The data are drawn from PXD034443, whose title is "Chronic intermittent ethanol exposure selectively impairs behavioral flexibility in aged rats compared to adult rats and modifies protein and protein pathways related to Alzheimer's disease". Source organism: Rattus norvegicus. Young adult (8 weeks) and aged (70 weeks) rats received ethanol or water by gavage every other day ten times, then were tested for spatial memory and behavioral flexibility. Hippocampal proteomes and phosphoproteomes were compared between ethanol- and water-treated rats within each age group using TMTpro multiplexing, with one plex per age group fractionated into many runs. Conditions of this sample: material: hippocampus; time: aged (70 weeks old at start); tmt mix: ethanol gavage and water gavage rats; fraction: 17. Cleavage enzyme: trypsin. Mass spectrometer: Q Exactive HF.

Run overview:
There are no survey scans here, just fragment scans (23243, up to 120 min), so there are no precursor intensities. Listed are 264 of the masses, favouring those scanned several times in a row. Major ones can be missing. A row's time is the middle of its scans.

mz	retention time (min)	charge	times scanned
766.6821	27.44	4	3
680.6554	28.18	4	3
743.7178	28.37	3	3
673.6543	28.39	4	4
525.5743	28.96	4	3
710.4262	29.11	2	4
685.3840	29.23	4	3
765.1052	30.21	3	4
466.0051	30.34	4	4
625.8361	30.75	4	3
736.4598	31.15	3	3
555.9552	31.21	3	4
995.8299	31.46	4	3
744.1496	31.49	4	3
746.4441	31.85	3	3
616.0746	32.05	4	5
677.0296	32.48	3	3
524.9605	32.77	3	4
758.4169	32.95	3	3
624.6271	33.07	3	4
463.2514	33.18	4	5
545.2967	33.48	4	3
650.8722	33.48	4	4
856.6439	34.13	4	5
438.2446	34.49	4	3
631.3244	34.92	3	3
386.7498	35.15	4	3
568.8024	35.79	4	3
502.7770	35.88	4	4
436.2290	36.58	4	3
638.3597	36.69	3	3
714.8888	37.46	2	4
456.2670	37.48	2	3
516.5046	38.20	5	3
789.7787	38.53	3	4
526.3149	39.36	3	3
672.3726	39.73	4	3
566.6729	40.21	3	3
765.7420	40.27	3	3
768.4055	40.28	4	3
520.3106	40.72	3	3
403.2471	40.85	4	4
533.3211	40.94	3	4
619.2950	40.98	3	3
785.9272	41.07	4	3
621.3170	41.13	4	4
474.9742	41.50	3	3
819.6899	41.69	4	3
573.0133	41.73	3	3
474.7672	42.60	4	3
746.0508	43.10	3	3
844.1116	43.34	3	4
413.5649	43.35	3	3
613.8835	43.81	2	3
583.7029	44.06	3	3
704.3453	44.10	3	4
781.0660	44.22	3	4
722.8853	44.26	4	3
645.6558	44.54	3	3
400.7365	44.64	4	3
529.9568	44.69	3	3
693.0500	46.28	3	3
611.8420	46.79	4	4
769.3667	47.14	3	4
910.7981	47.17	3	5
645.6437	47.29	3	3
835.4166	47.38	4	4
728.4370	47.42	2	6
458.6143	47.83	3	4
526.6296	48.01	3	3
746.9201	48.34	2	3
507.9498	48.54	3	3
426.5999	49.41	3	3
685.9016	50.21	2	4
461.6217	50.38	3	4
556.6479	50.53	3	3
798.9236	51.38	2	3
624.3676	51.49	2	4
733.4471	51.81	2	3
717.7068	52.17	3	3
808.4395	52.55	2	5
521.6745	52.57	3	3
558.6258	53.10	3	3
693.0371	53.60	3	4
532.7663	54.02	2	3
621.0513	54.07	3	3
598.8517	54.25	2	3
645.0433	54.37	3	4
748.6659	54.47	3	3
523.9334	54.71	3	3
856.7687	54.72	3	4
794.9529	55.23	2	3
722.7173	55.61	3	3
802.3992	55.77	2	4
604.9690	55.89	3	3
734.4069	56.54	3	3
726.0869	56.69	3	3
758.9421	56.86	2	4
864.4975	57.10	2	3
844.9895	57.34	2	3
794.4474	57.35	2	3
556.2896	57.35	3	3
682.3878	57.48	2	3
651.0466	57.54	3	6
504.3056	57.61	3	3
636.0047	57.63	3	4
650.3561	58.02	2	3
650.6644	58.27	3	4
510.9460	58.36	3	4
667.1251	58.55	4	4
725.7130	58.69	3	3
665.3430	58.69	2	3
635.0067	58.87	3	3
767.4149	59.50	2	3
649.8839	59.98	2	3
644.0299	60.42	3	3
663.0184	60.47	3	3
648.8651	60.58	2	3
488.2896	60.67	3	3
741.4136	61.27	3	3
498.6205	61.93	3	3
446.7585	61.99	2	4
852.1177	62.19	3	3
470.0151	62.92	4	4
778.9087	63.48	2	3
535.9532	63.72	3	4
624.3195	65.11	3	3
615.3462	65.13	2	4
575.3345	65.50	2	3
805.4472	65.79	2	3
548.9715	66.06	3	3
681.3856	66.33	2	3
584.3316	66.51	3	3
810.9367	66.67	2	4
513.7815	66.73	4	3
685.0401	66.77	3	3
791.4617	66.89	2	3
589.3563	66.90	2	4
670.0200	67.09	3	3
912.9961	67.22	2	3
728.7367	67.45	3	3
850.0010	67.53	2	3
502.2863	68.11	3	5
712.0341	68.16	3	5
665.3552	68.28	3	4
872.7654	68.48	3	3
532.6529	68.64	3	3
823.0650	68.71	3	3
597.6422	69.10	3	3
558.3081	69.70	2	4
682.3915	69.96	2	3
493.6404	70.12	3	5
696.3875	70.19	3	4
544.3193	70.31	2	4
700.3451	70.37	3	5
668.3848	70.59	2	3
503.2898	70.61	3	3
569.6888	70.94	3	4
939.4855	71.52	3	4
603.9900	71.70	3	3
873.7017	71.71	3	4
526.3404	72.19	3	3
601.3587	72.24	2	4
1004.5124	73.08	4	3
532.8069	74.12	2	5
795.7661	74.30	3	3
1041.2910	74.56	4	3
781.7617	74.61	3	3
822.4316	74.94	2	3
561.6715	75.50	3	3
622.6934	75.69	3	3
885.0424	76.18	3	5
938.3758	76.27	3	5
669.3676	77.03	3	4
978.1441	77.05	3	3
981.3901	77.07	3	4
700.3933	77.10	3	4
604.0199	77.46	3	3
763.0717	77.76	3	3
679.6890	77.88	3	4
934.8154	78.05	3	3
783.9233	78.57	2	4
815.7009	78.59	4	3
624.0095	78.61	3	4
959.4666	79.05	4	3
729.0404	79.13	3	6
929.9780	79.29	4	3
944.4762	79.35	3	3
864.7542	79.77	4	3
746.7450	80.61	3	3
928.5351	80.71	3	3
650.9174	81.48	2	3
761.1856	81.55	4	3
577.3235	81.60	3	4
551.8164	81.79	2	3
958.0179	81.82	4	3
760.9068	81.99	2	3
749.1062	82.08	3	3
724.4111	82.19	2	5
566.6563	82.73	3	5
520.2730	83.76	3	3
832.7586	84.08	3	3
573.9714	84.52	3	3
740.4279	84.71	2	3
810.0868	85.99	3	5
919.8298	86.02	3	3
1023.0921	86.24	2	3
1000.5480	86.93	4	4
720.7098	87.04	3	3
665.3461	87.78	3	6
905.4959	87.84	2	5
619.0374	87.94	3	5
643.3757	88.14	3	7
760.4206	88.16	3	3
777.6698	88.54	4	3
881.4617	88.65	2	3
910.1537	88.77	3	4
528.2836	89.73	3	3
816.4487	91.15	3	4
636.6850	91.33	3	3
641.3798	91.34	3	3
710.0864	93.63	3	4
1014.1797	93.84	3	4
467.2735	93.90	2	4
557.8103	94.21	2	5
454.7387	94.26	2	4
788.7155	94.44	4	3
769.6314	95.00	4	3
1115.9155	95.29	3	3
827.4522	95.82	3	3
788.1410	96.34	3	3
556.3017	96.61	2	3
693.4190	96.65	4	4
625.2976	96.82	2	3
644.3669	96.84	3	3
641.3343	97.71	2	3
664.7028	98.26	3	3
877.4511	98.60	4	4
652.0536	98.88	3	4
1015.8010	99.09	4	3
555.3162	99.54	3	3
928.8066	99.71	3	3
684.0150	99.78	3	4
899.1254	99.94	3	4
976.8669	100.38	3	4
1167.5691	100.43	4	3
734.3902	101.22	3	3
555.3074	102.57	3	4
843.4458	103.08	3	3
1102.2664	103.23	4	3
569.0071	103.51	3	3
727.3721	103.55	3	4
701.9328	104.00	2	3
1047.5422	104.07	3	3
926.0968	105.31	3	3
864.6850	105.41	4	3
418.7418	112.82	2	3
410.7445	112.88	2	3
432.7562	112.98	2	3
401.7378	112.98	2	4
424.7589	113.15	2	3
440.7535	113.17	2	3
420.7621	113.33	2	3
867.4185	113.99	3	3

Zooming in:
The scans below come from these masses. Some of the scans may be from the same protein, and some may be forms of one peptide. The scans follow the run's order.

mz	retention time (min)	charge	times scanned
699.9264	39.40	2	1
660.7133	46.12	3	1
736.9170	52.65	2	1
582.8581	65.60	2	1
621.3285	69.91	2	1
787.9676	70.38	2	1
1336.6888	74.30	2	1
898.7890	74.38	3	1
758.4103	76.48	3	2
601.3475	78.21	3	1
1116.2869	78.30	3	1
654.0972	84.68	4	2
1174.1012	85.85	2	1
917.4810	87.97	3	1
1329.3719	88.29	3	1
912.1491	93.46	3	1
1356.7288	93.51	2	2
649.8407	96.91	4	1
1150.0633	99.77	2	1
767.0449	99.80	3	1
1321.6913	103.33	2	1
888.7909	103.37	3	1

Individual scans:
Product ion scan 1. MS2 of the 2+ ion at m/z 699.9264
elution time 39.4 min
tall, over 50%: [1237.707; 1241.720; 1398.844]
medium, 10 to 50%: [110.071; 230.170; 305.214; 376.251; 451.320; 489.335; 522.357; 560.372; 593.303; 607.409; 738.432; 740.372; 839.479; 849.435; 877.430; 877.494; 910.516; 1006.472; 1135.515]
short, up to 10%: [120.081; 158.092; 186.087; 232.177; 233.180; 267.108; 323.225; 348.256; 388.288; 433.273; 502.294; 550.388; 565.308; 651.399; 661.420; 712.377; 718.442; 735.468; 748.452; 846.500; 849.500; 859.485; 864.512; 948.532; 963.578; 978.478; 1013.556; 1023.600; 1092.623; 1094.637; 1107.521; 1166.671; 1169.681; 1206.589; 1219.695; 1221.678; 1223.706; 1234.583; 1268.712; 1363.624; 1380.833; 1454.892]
Peak identities: [(451.320, "y1 +K[TMTpro]"), (522.357, "y2 +A"), (651.399, "y3 +E"), (738.432, "y4 +S"), (839.479, "y5 +T"), (910.516, "y6 +A"), (1023.600, "y7 +L"), (376.251, "b1 +[TMTpro]-A"), (489.335, "b2 +L"), (560.372, "b3 +A"), (661.420, "b4 +T"), (748.452, "b5 +S"), (877.494, "b6 +E"), (948.532, "b7 +A"), (859.485, "b6-H2O"), (348.256, "a1"), (849.500, "a6"), (1398.844, "p"), (305.214, "cleaved tag")]
Candidates, best first:
- [TMTpro]-ALATSEAK[TMTpro] (99%)
Apparently also in the isolation window: [TMTpro]-QC[Carbamidomethyl]FHEEVEQGVK[TMTpro] [z=3] - y2 550.388, b2 593.303, y3 607.409, y4 735.468, b3 740.372, y5 864.512, b4 877.430, y6 963.578, b5 1006.472, y7 1092.623, b6 1135.515, b7 1234.583, b8 1363.624

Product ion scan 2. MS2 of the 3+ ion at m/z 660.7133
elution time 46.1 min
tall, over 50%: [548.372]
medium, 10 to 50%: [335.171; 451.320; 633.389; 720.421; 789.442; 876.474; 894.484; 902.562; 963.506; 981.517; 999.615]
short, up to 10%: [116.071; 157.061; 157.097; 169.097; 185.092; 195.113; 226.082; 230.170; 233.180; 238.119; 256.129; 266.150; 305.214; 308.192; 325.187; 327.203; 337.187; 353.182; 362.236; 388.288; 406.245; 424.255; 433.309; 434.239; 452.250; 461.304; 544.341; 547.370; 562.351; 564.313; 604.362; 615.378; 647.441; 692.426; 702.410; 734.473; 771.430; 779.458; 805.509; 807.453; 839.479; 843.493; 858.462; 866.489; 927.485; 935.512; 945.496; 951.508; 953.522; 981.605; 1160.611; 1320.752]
Peak identities: [(451.320, "y1 +K[TMTpro]"), (548.372, "y2 +P"), (647.441, "y3 +V"), (734.473, "y4 +S"), (805.509, "y5 +A"), (902.562, "y6 +P"), (999.615, "y7 +P"), (362.236, "b1 +[TMTpro]-G"), (461.304, "b2 +V"), (562.351, "b3 +T"), (633.389, "b4 +A"), (720.421, "b5 +S"), (807.453, "b6 +S"), (894.484, "b7 +S"), (981.517, "b8 +S"), (981.605, "y7-H2O"), (544.341, "b3-H2O"), (615.378, "b4-H2O"), (702.410, "b5-H2O"), (789.442, "b6-H2O"), (876.474, "b7-H2O"), (963.506, "b8-H2O"), (433.309, "a2"), (692.426, "a5"), (779.458, "a6"), (866.489, "a7"), (953.522, "a8"), (157.097, "int(SP-CO)"), (169.097, "int(PA)"), (185.092, "int(SP)"), (195.113, "int(PP)"), (238.119, "int(PAS-H2O)"), (256.129, "int(PAS)"), (266.150, "int(PPA)"), (353.182, "int(SPPA)"), (452.250, "int(PPASV)"), (305.214, "cleaved tag")]
Candidates, best first:
- [TMTpro]-GVTASSSSPPASVPK[TMTpro] (99%)

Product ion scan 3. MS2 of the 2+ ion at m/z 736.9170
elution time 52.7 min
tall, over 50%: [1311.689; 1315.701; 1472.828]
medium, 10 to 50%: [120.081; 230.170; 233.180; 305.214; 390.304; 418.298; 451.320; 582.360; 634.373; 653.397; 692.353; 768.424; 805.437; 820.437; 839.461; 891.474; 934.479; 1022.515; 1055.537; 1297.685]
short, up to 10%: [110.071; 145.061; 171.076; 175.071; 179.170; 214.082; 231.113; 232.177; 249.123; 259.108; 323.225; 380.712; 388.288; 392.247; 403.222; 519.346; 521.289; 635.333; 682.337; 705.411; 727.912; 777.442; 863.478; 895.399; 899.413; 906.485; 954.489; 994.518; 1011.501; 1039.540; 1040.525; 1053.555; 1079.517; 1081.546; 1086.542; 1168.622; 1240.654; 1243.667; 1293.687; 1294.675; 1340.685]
Peak identities: [(451.320, "y1 +K[TMTpro]"), (582.360, "y2 +M"), (653.397, "y3 +A"), (768.424, "y4 +D"), (839.461, "y5 +A"), (954.489, "y6 +D"), (1055.537, "y7 +T"), (418.298, "b1 +[TMTpro]-L"), (519.346, "b2 +T"), (634.373, "b3 +D"), (705.411, "b4 +A"), (820.437, "b5 +D"), (891.474, "b6 +A"), (1022.515, "b7 +M"), (390.304, "a1"), (863.478, "a6"), (994.518, "a7"), (727.912, "p-H2O²⁺"), (1472.828, "p"), (305.214, "cleaved tag")]
Candidates, best first:
- [TMTpro]-LTDADAMK[TMTpro] (99%)

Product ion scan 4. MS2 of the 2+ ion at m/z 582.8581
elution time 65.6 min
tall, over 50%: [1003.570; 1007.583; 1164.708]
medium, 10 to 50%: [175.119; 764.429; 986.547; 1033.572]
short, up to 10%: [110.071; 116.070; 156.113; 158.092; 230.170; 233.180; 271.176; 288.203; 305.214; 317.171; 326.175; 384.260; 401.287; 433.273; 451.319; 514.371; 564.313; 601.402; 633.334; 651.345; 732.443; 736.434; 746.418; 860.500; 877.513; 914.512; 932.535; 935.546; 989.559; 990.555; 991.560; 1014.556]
Peak identities: [(175.119, "y1 +R"), (288.203, "y2 +L"), (401.287, "y3 +L"), (514.371, "y4 +L"), (601.402, "y5 +S"), (732.443, "y6 +M"), (433.273, "b1 +[TMTpro]-Q"), (564.313, "b2 +M"), (651.345, "b3 +S"), (764.429, "b4 +L"), (877.513, "b5 +L"), (158.092, "y1-NH3"), (271.176, "y2-NH3"), (384.260, "y3-NH3"), (633.334, "b3-H2O"), (746.418, "b4-H2O"), (736.434, "a4"), (1164.708, "p"), (305.214, "cleaved tag")]
Candidates, best first:
- [TMTpro]-QMSLLLR (99%)

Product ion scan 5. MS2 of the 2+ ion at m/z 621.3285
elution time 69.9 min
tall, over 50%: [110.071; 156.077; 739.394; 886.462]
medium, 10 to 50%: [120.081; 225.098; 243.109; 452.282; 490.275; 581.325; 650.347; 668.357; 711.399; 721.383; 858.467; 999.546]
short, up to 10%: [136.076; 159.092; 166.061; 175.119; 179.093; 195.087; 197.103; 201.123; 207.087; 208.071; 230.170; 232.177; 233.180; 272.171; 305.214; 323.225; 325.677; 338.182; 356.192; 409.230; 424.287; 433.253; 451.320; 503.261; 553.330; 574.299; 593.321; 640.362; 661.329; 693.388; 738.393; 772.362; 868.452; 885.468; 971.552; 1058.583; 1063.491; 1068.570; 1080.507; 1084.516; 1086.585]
Peak identities: [(156.077, "y1 +H"), (243.109, "y2 +S"), (356.192, "y3 +L"), (503.261, "y4 +F"), (574.299, "y5 +A"), (661.329, "y6 +S"), (452.282, "b1 +[TMTpro]-F"), (581.325, "b2 +E"), (668.357, "b3 +S"), (739.394, "b4 +A"), (886.462, "b5 +F"), (999.546, "b6 +L"), (1086.585, "b7 +S"), (225.098, "y2-H2O"), (338.182, "y3-H2O"), (772.362, "y7-H2O"), (650.347, "b3-H2O"), (721.383, "b4-H2O"), (868.452, "b5-H2O"), (1068.570, "b7-H2O"), (424.287, "a1"), (553.330, "a2"), (640.362, "a3"), (711.399, "a4"), (858.467, "a5"), (971.552, "a6"), (1058.583, "a7"), (201.123, "int(LS)"), (110.071, "immonium H"), (120.081, "immonium F"), (305.214, "cleaved tag")]
Candidates, best first:
- [TMTpro]-FESAFLSH (99%)

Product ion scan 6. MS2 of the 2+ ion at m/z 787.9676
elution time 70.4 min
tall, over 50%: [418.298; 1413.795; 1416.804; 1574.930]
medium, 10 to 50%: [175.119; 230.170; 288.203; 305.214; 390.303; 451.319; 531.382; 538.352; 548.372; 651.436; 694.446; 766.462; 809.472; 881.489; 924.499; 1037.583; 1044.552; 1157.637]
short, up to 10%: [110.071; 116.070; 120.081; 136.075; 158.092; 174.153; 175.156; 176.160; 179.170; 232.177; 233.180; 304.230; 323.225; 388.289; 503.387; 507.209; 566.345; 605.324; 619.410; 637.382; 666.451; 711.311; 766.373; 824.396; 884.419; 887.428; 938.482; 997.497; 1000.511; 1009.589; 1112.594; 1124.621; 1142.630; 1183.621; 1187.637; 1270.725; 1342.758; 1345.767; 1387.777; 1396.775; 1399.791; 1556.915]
Peak identities: [(451.319, "y1 +K[TMTpro]"), (538.352, "y2 +S"), (651.436, "y3 +L"), (766.462, "y4 +D"), (881.489, "y5 +D"), (1044.552, "y6 +Y"), (1157.637, "y7 +I"), (418.298, "b1 +[TMTpro]-I"), (531.382, "b2 +I"), (694.446, "b3 +Y"), (809.472, "b4 +D"), (924.499, "b5 +D"), (1037.583, "b6 +L"), (1124.621, "b7 +S"), (390.303, "a1"), (503.387, "a2"), (666.451, "a3"), (1009.589, "a6"), (1574.930, "p"), (507.209, "int(IYDD)"), (136.075, "immonium Y"), (305.214, "cleaved tag")]
Candidates, best first:
- [TMTpro]-IIYDDLSK[TMTpro] (99%)

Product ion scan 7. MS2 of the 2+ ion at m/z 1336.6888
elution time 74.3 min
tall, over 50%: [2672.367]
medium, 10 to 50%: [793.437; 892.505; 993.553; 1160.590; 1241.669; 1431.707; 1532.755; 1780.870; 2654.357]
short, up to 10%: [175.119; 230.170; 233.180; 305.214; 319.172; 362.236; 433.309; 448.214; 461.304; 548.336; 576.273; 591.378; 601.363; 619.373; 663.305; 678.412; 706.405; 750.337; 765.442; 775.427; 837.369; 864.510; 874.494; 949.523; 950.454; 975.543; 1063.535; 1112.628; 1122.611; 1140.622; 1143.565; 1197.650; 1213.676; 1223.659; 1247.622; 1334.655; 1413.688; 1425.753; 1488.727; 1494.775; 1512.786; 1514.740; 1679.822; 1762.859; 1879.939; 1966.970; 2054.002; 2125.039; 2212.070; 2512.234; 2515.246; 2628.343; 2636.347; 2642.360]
Peak identities: [(175.119, "y1 +R"), (319.172, "y3 +GS"), (448.214, "y4 +E"), (576.273, "y5 +Q"), (663.305, "y6 +S"), (750.337, "y7 +S"), (837.369, "y8 +S"), (950.454, "y9 +L"), (1063.535, "y10 +L"), (1160.590, "y11 +P"), (1247.622, "y12 +S"), (1334.655, "y13 +S"), (1431.707, "y14 +P"), (1532.755, "y15 +T"), (1679.822, "y16 +F"), (1780.870, "y17 +T"), (1879.939, "y18 +V"), (1966.970, "y19 +S"), (2054.002, "y20 +S"), (2125.039, "y21 +A"), (2212.070, "y22 +S"), (362.236, "b1 +[TMTpro]-G"), (461.304, "b2 +V"), (548.336, "b3 +S"), (619.373, "b4 +A"), (706.405, "b5 +S"), (793.437, "b6 +S"), (892.505, "b7 +V"), (993.553, "b8 +T"), (1140.622, "b9 +F"), (1241.669, "b10 +T"), (1425.753, "b12 +PS"), (1512.786, "b13 +S"), (1143.565, "y11-NH3"), (1413.688, "y14-H2O"), (1514.740, "y15-H2O"), (1762.859, "y17-H2O"), (601.363, "b4-H2O"), (775.427, "b6-H2O"), (874.494, "b7-H2O"), (975.543, "b8-H2O"), (1122.611, "b9-H2O"), (1223.659, "b10-H2O"), (1494.775, "b13-H2O"), (433.309, "a2"), (591.378, "a4"), (678.412, "a5"), (765.442, "a6"), (864.510, "a7"), (1112.628, "a9"), (1213.676, "a10"), (2672.367, "p"), (305.214, "cleaved tag")]
Candidates, best first:
- [TMTpro]-GVSASSVTFTPSSPLLSSSQEGSR (99%)

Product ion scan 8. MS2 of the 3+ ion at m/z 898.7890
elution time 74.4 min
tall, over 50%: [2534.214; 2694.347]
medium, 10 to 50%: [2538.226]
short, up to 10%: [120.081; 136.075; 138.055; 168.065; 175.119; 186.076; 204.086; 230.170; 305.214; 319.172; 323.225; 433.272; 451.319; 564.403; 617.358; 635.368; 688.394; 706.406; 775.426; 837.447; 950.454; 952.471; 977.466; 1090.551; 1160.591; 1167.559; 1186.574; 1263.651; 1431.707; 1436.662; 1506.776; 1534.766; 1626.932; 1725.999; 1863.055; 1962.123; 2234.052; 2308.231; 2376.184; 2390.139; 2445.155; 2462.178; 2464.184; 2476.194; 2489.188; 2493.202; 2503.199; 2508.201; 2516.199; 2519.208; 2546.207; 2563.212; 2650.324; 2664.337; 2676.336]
Peak identities: none
Candidates, best first: none found

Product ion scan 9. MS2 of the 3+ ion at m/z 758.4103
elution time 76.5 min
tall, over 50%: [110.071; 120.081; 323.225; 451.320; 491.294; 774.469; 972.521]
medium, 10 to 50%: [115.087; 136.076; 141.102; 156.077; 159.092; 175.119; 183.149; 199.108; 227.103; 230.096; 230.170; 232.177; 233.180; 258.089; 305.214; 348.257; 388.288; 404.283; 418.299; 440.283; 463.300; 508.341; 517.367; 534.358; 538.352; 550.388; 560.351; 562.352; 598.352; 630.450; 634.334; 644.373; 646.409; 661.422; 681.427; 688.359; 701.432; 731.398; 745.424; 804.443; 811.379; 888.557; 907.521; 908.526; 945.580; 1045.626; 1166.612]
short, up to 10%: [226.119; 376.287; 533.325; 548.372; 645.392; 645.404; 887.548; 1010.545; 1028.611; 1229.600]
Peak identities: [(451.320, "y1 +K[TMTpro]"), (598.352, "y2 +M[Oxidation]"), (745.424, "y3 +F"), (404.283, "b1 +[TMTpro]-V"), (517.367, "b2 +I"), (646.409, "b3 +E"), (774.469, "b4 +Q"), (887.548, "b5 +L"), (1045.626, "b7 +GT"), (534.358, "y2-CH4SO"), (681.427, "y3-CH4SO"), (907.521, "y5-CH4SO"), (376.287, "a1"), (120.081, "immonium F"), (305.214, "cleaved tag")]
Candidates, best first:
- [TMTpro]-VIEQLGTPC[Carbamidomethyl]PEFM[Oxidation]K[TMTpro] (99%)

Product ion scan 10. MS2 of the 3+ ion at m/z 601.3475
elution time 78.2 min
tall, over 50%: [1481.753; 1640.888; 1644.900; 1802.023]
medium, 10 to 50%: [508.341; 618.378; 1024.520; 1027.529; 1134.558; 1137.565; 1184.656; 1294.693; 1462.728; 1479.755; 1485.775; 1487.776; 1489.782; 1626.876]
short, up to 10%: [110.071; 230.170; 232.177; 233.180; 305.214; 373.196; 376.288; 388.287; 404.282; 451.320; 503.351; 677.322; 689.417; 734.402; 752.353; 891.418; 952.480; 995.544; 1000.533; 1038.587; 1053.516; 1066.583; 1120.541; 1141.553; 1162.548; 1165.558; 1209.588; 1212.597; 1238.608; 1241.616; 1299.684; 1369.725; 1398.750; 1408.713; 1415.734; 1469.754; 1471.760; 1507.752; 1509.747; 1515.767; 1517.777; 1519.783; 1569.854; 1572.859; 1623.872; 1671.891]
Peak identities: none
Candidates, best first: no confident match

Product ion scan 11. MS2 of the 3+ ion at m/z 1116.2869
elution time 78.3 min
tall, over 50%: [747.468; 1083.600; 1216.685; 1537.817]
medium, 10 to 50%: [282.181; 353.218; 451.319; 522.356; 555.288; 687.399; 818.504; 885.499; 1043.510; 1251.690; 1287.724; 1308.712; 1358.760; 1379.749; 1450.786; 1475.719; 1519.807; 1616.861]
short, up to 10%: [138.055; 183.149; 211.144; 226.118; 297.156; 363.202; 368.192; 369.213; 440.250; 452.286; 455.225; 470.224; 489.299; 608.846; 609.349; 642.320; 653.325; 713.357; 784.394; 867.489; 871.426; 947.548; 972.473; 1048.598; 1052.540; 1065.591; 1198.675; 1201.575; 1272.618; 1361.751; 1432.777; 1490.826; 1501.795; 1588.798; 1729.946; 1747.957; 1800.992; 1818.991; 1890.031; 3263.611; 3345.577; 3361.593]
Peak identities: [(451.319, "y1 +K[TMTpro]"), (522.356, "y2 +A"), (747.468, "y4 +PQ"), (818.504, "y5 +A"), (947.548, "y6 +E"), (1048.598, "y7 +T"), (1216.685, "y9 +PA"), (608.846, "y9²⁺"), (1287.724, "y10 +A"), (1358.760, "y11 +A"), (489.299, "b2 +[TMTpro]-PS"), (687.399, "b4 +PT"), (885.499, "b6 +PT"), (1083.600, "b8 +PT"), (1251.690, "b10 +PA"), (1308.712, "b11 +G"), (1379.749, "b12 +A"), (1450.786, "b13 +A"), (1537.817, "b14 +S"), (1747.957, "b16 +PL"), (1818.991, "b17 +A"), (1890.031, "b18 +A"), (1198.675, "y9-H2O"), (867.489, "b6-H2O"), (1065.591, "b8-H2O"), (1432.777, "b13-H2O"), (1519.807, "b14-H2O"), (1616.861, "b15-H2O"), (1729.946, "b16-H2O"), (1800.992, "b17-H2O"), (183.149, "int(PL-CO)"), (211.144, "int(PL)"), (226.118, "int(PQ)"), (282.181, "int(PLA)"), (297.156, "int(APQ)"), (353.218, "int(PLAA)"), (368.192, "int(APQA)"), (369.213, "int(ASPL)"), (452.286, "int(PLAAV)"), (455.225, "int(PAGAAS)"), (470.224, "int(PATEA)"), (609.349, "y9²⁺ iso1")]
Candidates, best first:
- [TMTpro]-PSPTPTPTPAGAASPLAAVAAPATEAPQAK[TMTpro] (99%)

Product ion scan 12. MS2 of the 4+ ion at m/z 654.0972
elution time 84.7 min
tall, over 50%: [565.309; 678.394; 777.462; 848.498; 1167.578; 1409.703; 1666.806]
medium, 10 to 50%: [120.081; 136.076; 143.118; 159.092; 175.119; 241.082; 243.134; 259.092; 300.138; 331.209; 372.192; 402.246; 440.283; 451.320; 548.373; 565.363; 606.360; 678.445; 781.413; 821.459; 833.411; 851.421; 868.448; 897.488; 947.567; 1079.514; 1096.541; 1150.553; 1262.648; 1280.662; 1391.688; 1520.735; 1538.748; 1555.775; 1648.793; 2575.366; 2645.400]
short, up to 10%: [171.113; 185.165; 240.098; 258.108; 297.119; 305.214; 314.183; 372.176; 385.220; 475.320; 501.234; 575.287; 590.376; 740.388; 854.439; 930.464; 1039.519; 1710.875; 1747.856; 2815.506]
Peak identities: [(175.119, "y1 +R"), (331.209, "y3 +GV"), (402.246, "y4 +A"), (565.309, "y5 +Y"), (678.394, "y6 +I"), (777.462, "y7 +V"), (848.498, "y8 +A"), (947.567, "y9 +V"), (781.413, "b4"), (868.448, "b5 +S"), (1096.541, "b7 +PM"), (1167.578, "b8 +A"), (1280.662, "b9 +I"), (1409.703, "b10 +E"), (1538.748, "b11 +E"), (1666.806, "b12 +Q"), (314.183, "y3-NH3"), (385.220, "y4-NH3"), (851.421, "b5-NH3"), (1079.514, "b7-NH3"), (1150.553, "b8-NH3"), (1262.648, "b9-H2O"), (1391.688, "b10-H2O"), (1520.735, "b11-H2O"), (1648.793, "b12-H2O"), (1747.856, "b13-H2O"), (143.118, "int(VA-CO)"), (171.113, "int(VA)"), (240.098, "int(EQ-H2O)"), (241.082, "int(EE-H2O)"), (243.134, "int(IE)"), (258.108, "int(EQ)"), (259.092, "int(EE)"), (300.138, "int(PMA)"), (372.176, "int(IEE)"), (136.076, "immonium Y"), (305.214, "cleaved tag")]
Candidates, best first:
- [TMTpro]-QGQYSPMAIEEQVAVIYAGVR (99%)

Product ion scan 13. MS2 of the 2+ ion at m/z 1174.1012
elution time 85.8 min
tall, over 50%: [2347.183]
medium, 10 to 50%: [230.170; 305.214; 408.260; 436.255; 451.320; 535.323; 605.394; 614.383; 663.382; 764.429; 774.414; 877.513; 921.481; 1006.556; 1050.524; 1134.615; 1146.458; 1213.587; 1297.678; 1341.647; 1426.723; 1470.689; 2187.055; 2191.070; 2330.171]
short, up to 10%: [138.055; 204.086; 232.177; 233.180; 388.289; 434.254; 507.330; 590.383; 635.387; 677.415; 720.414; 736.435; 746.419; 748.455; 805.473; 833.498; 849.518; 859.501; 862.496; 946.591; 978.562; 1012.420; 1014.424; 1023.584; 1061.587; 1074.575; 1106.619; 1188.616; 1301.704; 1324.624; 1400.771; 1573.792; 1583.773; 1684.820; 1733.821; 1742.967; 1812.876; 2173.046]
Peak identities: [(451.320, "y1 +K[TMTpro]"), (614.383, "y2 +Y"), (774.414, "y3 +C[Carbamidomethyl]"), (921.481, "y4 +F"), (1050.524, "y5 +E"), (1213.587, "y6 +Y"), (1341.647, "y7 +Q"), (1470.689, "y8 +E"), (1583.773, "y9 +L"), (1684.820, "y10 +T"), (1812.876, "y11 +Q"), (436.255, "b1 +[TMTpro]-M"), (535.323, "b2 +V"), (663.382, "b3 +Q"), (764.429, "b4 +T"), (877.513, "b5 +L"), (1006.556, "b6 +E"), (1134.615, "b7 +Q"), (1297.678, "b8 +Y"), (1426.723, "b9 +E"), (1573.792, "b10 +F"), (1733.821, "b11 +C[Carbamidomethyl]"), (1324.624, "y7-NH3"), (746.419, "b4-H2O"), (859.501, "b5-H2O"), (408.260, "a1"), (507.330, "a2"), (635.387, "a3"), (736.435, "a4"), (849.518, "a5"), (978.562, "a6"), (1106.619, "a7"), (2347.183, "p"), (305.214, "cleaved tag")]
Candidates, best first:
- [TMTpro]-MVQTLEQYEFC[Carbamidomethyl]YK[TMTpro] (99%)

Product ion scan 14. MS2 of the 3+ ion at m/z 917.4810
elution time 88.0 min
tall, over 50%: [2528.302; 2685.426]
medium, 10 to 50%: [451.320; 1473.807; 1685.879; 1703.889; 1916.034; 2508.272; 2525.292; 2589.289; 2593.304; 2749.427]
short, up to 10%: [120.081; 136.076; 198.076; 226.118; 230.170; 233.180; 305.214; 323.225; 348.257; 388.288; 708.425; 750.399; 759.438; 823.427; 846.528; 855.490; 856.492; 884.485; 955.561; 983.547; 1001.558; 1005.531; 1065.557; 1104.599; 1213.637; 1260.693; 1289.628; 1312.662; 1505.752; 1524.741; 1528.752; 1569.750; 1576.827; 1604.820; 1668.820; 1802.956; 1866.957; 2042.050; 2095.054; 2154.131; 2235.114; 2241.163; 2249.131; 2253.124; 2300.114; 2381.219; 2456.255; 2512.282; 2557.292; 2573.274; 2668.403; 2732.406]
Peak identities: none
Candidates, best first: unknown

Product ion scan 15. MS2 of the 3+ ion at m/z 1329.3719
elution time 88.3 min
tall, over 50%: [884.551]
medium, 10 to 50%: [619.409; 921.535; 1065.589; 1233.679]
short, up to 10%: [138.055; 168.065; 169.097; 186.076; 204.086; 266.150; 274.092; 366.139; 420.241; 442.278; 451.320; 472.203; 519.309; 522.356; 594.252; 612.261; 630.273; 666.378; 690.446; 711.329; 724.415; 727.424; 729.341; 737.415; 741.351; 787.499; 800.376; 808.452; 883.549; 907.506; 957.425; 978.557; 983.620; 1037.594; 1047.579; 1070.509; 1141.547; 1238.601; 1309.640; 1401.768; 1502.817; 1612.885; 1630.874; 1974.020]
Peak identities: [(451.320, "y1 +K[TMTpro]"), (522.356, "y2 +A"), (619.409, "y3 +P"), (690.446, "y4 +A"), (787.499, "y5 +P"), (884.551, "y6 +P"), (983.620, "y7 +V"), (1612.885, "y14"), (420.241, "b1 +[TMTpro]-D"), (519.309, "b2 +V"), (666.378, "b3 +F"), (737.415, "b4 +A"), (808.452, "b5 +A"), (921.535, "b6 +L"), (978.557, "b7 +G"), (1065.589, "b8 +S"), (1233.679, "b10 +PA"), (1401.768, "b12 +PA"), (1502.817, "b13 +T"), (1630.874, "b15 +GA"), (1974.020, "b19"), (1047.579, "b8-H2O"), (1037.594, "a8"), (169.097, "int(PA)"), (266.150, "int(PAP)"), (472.203, "int(PSTAD)")]
Candidates, best first:
- [TMTpro]-DVFAALGSPAPATGASGQASELAPSTADSAVPPAPAK[TMTpro] (99%)

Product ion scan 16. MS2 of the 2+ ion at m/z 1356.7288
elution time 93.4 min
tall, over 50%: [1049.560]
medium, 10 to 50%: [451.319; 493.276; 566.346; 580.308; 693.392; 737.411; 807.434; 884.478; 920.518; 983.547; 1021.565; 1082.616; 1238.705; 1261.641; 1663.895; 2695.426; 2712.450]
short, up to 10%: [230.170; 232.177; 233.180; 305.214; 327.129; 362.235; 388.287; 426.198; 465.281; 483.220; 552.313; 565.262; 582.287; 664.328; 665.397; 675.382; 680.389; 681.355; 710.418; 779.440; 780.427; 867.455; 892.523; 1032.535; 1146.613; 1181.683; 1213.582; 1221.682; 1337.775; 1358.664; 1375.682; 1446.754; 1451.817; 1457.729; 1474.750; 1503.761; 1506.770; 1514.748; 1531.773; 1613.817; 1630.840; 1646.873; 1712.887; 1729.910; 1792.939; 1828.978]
Peak identities: [(451.319, "y1 +K[TMTpro]"), (566.346, "y2 +D"), (680.389, "y3 +N"), (737.411, "y4 +G"), (884.478, "y5 +F"), (983.547, "y6 +V"), (1082.616, "y7 +V"), (1181.683, "y8 +V"), (1238.705, "y9 +G"), (1337.775, "y10 +V"), (1451.817, "y11 +N"), (1663.895, "y13 +PD"), (1792.939, "y14 +E"), (362.235, "b1 +[TMTpro]-G"), (493.276, "b2 +M"), (580.308, "b3 +S"), (693.392, "b4 +L"), (807.434, "b5 +N"), (920.518, "b6 +L"), (1049.560, "b7 +E"), (1146.613, "b8 +P"), (1261.641, "b9 +D"), (1375.682, "b10 +N"), (1474.750, "b11 +V"), (1531.773, "b12 +G"), (1630.840, "b13 +V"), (1729.910, "b14 +V"), (1828.978, "b15 +V"), (867.455, "y5-NH3"), (1221.682, "y9-NH3"), (1646.873, "y13-NH3"), (675.382, "b4-H2O"), (1032.535, "b7-NH3"), (1358.664, "b10-NH3"), (1457.729, "b11-NH3"), (1514.748, "b12-NH3"), (1613.817, "b13-NH3"), (1712.887, "b14-NH3"), (465.281, "a2"), (552.313, "a3"), (665.397, "a4"), (779.440, "a5"), (892.523, "a6"), (1021.565, "a7"), (1446.754, "a11"), (2712.450, "p"), (327.129, "int(PDN)"), (426.198, "int(PDNV)"), (483.220, "int(PDNVG)"), (582.287, "int(PDNVGV)"), (305.214, "cleaved tag")]
Candidates, best first:
- [TMTpro]-GMSLNLEPDNVGVVVFGNDK[TMTpro] (99%)

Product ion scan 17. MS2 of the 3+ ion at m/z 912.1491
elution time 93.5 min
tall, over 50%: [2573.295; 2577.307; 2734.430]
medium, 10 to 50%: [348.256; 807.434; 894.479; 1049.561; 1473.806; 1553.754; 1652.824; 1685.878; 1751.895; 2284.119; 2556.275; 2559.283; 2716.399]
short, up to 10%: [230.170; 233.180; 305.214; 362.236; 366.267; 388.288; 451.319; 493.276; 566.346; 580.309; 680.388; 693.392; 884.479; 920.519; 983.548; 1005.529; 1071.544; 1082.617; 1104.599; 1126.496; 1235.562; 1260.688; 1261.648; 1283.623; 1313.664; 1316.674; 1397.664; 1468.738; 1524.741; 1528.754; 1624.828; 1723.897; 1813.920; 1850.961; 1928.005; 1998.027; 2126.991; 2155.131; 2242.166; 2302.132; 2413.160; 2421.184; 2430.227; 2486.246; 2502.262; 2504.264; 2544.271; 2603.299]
Against scan 16, the neutral mass is about 21.98 Da heavier. Recurring here: that scan's b6, b7, y1, y2, y3, y5, y6 and y7. Moved by the same mass: scan 16's b9 to 1283.623, b10 to 1397.664, b12 to 1553.754, b13 to 1652.824, b14 to 1751.895.
Peak identities: [(451.319, "y1 +K[TMTpro]"), (566.346, "y2 +D"), (680.388, "y3 +N"), (884.479, "y5 +FG"), (983.548, "y6 +V"), (1082.617, "y7 +V"), (1685.878, "y13"), (1928.005, "y15 +LE"), (2155.131, "y17 +LN"), (2242.166, "y18 +S"), (362.236, "b1 +[TMTpro]-G"), (493.276, "b2 +M"), (580.309, "b3 +S"), (693.392, "b4 +L"), (807.434, "b5 +N"), (920.519, "b6 +L"), (1049.561, "b7 +E"), (1283.623, "b9 +PD[Cation:Na]"), (1397.664, "b10 +N"), (1553.754, "b12 +VG"), (1652.824, "b13 +V"), (1751.895, "b14 +V"), (1850.961, "b15 +V"), (1998.027, "b16 +F"), (2284.119, "b19 +GND"), (1624.828, "a13"), (1723.897, "a14"), (2734.430, "p"), (305.214, "cleaved tag")]
Candidates, best first:
- [TMTpro]-GMSLNLEPDNVGVVVFGNDK[TMTpro] with a sodium ion in place of a proton (+21.982 Da) (unlocalised) (90%)

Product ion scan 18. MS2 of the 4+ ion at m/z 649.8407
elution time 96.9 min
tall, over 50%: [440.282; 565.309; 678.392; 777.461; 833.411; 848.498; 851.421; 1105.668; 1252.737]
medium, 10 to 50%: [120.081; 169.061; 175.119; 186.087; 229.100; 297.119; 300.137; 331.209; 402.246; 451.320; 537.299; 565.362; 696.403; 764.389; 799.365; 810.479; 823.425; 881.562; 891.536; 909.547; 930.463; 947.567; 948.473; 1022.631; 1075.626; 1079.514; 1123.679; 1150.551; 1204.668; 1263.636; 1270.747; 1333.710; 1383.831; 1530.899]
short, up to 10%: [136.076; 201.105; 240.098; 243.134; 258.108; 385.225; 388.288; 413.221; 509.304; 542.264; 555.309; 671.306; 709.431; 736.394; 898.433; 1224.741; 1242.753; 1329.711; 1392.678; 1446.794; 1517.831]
Peak identities: [(175.119, "y1 +R"), (331.209, "y3 +GV"), (402.246, "y4 +A"), (565.309, "y5 +Y"), (678.392, "y6 +I"), (777.461, "y7 +V"), (848.498, "y8 +A"), (947.567, "y9 +V"), (1075.626, "y10 +Q"), (1204.668, "y11 +E"), (1333.710, "y12 +E"), (1446.794, "y13 +I"), (1517.831, "y14 +A"), (764.389, "b4"), (851.421, "b5 +S"), (948.473, "b6 +P"), (1079.514, "b7 +M"), (1150.551, "b8 +A"), (1263.636, "b9 +I"), (1392.678, "b10 +E"), (833.411, "b5-H2O"), (930.463, "b6-H2O"), (736.394, "a4"), (823.425, "a5"), (186.087, "int(GQ)"), (201.105, "int(PM-CO)"), (229.100, "int(PM)"), (240.098, "int(EQ-H2O)"), (243.134, "int(IE)"), (258.108, "int(EQ)"), (300.137, "int(PMA)"), (413.221, "int(PMAI)"), (542.264, "int(PMAIE)"), (671.306, "int(PMAIEE)"), (136.076, "immonium Y")]
Candidates, best first:
- [TMTpro]-Q[Ammonia-loss]GQYSPMAIEEQVAVIYAGVR (35%)
- [TMTpro]-QGQ[Ammonia-loss]YSPMAIEEQVAVIYAGVR (35%)
Same sequence; the site is what is uncertain.

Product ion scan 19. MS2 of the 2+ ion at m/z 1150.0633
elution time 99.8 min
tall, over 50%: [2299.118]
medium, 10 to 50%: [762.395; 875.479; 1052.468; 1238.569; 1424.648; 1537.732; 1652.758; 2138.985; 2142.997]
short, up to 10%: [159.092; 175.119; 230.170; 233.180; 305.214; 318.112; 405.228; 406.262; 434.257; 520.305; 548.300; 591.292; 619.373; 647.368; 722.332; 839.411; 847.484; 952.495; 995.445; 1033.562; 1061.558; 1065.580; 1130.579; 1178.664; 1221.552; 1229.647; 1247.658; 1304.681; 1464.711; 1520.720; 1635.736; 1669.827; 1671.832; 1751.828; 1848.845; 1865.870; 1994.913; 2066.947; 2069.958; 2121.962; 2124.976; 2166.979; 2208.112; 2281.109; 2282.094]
Peak identities: [(175.119, "y1 +R"), (405.228, "y3 +MV"), (591.292, "y5 +GE"), (722.332, "y6 +M"), (995.445, "y8 +C[Carbamidomethyl]I"), (1052.468, "y9 +G"), (1238.569, "y11 +SV"), (1424.648, "y12 +W"), (1537.732, "y13 +I"), (1652.758, "y14 +D"), (1751.828, "y15 +V"), (1865.870, "y16 +N"), (434.257, "b1 +[TMTpro]-E"), (548.300, "b2 +N"), (647.368, "b3 +V"), (762.395, "b4 +D"), (875.479, "b5 +I"), (1061.558, "b6 +W"), (1247.658, "b8 +SV"), (1304.681, "b9 +G"), (1464.711, "b10 +C[Carbamidomethyl]"), (1221.552, "y11-NH3"), (1635.736, "y14-NH3"), (1848.845, "y16-NH3"), (1130.579, "b7-H2O"), (1229.647, "b8-H2O"), (406.262, "a1"), (520.305, "a2"), (619.373, "a3"), (847.484, "a5"), (1033.562, "a6"), (2299.118, "p"), (318.112, "int(MGE)"), (159.092, "immonium W"), (305.214, "cleaved tag")]
Candidates, best first:
- [TMTpro]-ENVDIWSVGC[Carbamidomethyl]IMGEMVR (99%)

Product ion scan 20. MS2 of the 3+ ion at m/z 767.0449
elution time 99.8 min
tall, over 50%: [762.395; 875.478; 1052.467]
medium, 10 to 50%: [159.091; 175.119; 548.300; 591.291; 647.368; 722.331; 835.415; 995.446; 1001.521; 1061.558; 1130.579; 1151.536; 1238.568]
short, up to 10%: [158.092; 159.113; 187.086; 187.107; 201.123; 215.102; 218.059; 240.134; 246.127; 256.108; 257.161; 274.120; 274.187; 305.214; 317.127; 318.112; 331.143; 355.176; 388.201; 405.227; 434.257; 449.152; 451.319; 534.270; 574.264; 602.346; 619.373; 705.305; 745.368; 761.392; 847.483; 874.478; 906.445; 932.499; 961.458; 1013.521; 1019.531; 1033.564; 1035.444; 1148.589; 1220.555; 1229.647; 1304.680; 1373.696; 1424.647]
The same neutral mass as scan 19, at another charge and at about the same time. Recurring here: that scan's y1, y3, y5, y6, y8, y9, y11 and y12.
Peak identities: [(175.119, "y1 +R"), (274.187, "y2 +V"), (405.227, "y3 +M"), (534.270, "y4 +E"), (591.291, "y5 +G"), (722.331, "y6 +M"), (835.415, "y7 +I"), (995.446, "y8 +C[Carbamidomethyl]"), (1052.467, "y9 +G"), (1151.536, "y10 +V"), (1238.568, "y11 +S"), (1424.647, "y12 +W"), (434.257, "b1 +[TMTpro]-E"), (548.300, "b2 +N"), (647.368, "b3 +V"), (762.395, "b4 +D"), (875.478, "b5 +I"), (1061.558, "b6 +W"), (1148.589, "b7 +S"), (1304.680, "b9 +VG"), (158.092, "y1-NH3"), (257.161, "y2-NH3"), (388.201, "y3-NH3"), (574.264, "y5-NH3"), (705.305, "y6-NH3"), (1035.444, "y9-NH3"), (1220.555, "y11-H2O"), (745.368, "b4-NH3"), (1130.579, "b7-H2O"), (1229.647, "b8-H2O"), (619.373, "a3"), (847.483, "a5"), (1033.564, "a6"), (159.113, "int(SV-CO)"), (187.107, "int(SV)"), (215.102, "int(VD)"), (218.059, "int(GC[Carbamidomethyl])"), (256.108, "int(WS-H2O)"), (274.120, "int(WS)"), (317.127, "int(VGC[Carbamidomethyl])"), (318.112, "int(MGE)"), (331.143, "int(GC[Carbamidomethyl]I)"), (449.152, "int(MGEM)"), (159.091, "immonium W"), (305.214, "cleaved tag")]
Candidates, best first:
- [TMTpro]-ENVDIWSVGC[Carbamidomethyl]IMGEMVR (99%)

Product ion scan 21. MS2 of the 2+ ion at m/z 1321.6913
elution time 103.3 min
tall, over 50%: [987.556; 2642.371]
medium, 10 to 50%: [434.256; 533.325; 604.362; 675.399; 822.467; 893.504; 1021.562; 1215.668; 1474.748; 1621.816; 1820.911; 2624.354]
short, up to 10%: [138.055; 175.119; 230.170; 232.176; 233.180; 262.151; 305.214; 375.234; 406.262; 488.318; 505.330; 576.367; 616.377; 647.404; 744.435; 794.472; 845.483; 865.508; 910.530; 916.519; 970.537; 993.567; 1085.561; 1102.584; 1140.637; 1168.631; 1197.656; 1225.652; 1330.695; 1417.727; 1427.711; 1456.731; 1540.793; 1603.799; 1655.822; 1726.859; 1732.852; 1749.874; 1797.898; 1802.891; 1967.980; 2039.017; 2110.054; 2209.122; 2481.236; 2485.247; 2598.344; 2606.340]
Peak identities: [(175.119, "y1 +R"), (262.151, "y2 +S"), (375.234, "y3 +L"), (488.318, "y4 +L"), (616.377, "y5 +Q"), (744.435, "y6 +Q"), (845.483, "y7 +T"), (916.519, "y8 +A"), (987.556, "y9 +A"), (1102.584, "y10 +D"), (1215.668, "y11 +L"), (1330.695, "y12 +D"), (1417.727, "y13 +S"), (1474.748, "y14 +G"), (1621.816, "y15 +F"), (1749.874, "y16 +Q"), (1820.911, "y17 +A"), (1967.980, "y18 +F"), (2039.017, "y19 +A"), (2110.054, "y20 +A"), (2209.122, "y21 +V"), (434.256, "b1 +[TMTpro]-E"), (533.325, "b2 +V"), (604.362, "b3 +A"), (675.399, "b4 +A"), (822.467, "b5 +F"), (893.504, "b6 +A"), (1021.562, "b7 +Q"), (1168.631, "b8 +F"), (1225.652, "b9 +G"), (1427.711, "b11 +SD"), (1540.793, "b12 +L"), (1655.822, "b13 +D"), (1726.859, "b14 +A"), (1797.898, "b15 +A"), (970.537, "y9-NH3"), (1085.561, "y10-NH3"), (1197.656, "y11-H2O"), (1456.731, "y14-H2O"), (1603.799, "y15-H2O"), (1732.852, "y16-NH3"), (1802.891, "y17-H2O"), (406.262, "a1"), (505.330, "a2"), (576.367, "a3"), (647.404, "a4"), (794.472, "a5"), (865.508, "a6"), (993.567, "a7"), (1140.637, "a8"), (2642.371, "p"), (305.214, "cleaved tag")]
Candidates, best first:
- [TMTpro]-EVAAFAQFGSDLDAATQQLLSR (99%)

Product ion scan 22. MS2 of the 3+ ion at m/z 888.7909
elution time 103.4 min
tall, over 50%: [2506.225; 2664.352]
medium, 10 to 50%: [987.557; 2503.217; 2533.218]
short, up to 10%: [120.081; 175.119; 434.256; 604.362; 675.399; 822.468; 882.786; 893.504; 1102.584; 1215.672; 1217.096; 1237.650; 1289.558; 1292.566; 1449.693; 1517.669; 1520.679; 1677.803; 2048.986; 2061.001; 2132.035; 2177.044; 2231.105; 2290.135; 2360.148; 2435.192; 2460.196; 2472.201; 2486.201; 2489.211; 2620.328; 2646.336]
Relative to scan 21, this peptide measures about 21.98 Da heavier. Shared peaks include scan 21's b3, b4, b5, b6, y1, y9, y10 and y11. Moved by the same mass: scan 21's b11 to 1449.693, b13 to 1677.803, y19 to 2061.001, y20 to 2132.035, y21 to 2231.105.
Peak identities: [(175.119, "y1 +R"), (987.557, "y9"), (1102.584, "y10 +D"), (1215.672, "y11 +L"), (2061.001, "y19"), (2132.035, "y20 +A"), (2231.105, "y21 +V"), (434.256, "b1 +[TMTpro]-E"), (604.362, "b3 +VA"), (675.399, "b4 +A"), (822.468, "b5 +F"), (893.504, "b6 +A"), (1449.693, "b11"), (1677.803, "b13 +LD"), (2048.986, "b17"), (2177.044, "b18 +Q"), (2290.135, "b19 +L"), (882.786, "p-H2O³⁺"), (2664.352, "p"), (120.081, "immonium F")]
Candidates, best first:
- [TMTpro]-EVAAFAQFGSDLDAATQQLLSR + a sodium ion in place of a proton (+21.982 Da) (site open) (90%)

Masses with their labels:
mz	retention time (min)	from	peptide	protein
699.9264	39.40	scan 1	[TMTpro]-ALATSEAK[TMTpro]	Git1
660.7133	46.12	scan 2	[TMTpro]-GVTASSSSPPASVPK[TMTpro]	Ncam1
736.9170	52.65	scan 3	[TMTpro]-LTDADAMK[TMTpro]	Atp5f1a
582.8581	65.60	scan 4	[TMTpro]-QMSLLLR	Atp5f1a
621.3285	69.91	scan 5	[TMTpro]-FESAFLSH	Atp5f1a
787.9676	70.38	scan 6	[TMTpro]-IIYDDLSK[TMTpro]	Atp5f1a
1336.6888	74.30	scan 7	[TMTpro]-GVSASSVTFTPSSPLLSSSQEGSR	Git1
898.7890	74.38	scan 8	unlabelled	-
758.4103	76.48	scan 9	[TMTpro]-VIEQLGTPC[Carbamidomethyl]PEFM[Oxidation]K[TMTpro]	Mapk10 (or a close relative)
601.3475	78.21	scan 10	unlabelled	-
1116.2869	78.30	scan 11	[TMTpro]-PSPTPTPTPAGAASPLAAVAAPATEAPQAK[TMTpro]	Ncam1
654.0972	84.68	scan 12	[TMTpro]-QGQYSPMAIEEQVAVIYAGVR	Atp5f1a
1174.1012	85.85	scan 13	[TMTpro]-MVQTLEQYEFC[Carbamidomethyl]YK[TMTpro]	Ptpre
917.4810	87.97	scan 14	unlabelled	-
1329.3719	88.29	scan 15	[TMTpro]-DVFAALGSPAPATGASGQASELAPSTADSAVPPAPAK[TMTpro]	Ncam1
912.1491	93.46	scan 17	[TMTpro]-GMSLNLEPDNVGVVVFGNDK[TMTpro] and a sodium ion in place of a proton (+21.982 Da), position not fixed by the fragments	Atp5f1a
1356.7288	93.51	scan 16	[TMTpro]-GMSLNLEPDNVGVVVFGNDK[TMTpro]	Atp5f1a
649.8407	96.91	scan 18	[TMTpro]-Q[Ammonia-loss]GQYSPMAIEEQVAVIYAGVR (only a guess)	Atp5f1a, if the peptide is right
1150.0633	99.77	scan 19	[TMTpro]-ENVDIWSVGC[Carbamidomethyl]IMGEMVR	Mapk10
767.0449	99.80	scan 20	[TMTpro]-ENVDIWSVGC[Carbamidomethyl]IMGEMVR	Mapk10
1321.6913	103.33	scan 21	[TMTpro]-EVAAFAQFGSDLDAATQQLLSR	Atp5f1a
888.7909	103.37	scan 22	[TMTpro]-EVAAFAQFGSDLDAATQQLLSR, carrying a sodium ion in place of a proton (+21.982 Da) at an undetermined site	Atp5f1a

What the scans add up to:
- Scans 1 and 7: 2 peptides of ARF GTPase-activating protein GIT1 (Git1, Q9Z272). These scans cover residues 441-448 and 568-591 of its 770 residues.
- Scans 2, 11 and 15: 3 peptides of Neural cell adhesion molecule 1 (Ncam1, A0A8I6ACD2). These scans cover residues 880-894, 946-975 and 1042-1078 of its 1119 residues.
- Scans 3, 4, 5, 6, 12, 16, 17, 21 and 22: 7 peptides of ATP synthase F(1) complex subunit alpha, mitochondrial (Atp5f1a, P15999). These scans cover residues 104-123, 263-270, 309-316, 323-329, 442-463, 473-493 and 507-514 of its 553 residues. Scan 18 may belong here too.
- Scans 9, 19 and 20: 2 peptides of Mitogen-activated protein kinase 10 (Mapk10, P49187). These scans cover residues 242-258 and 275-288 of its 464 residues. 1 of the peptides could also come from a close relative.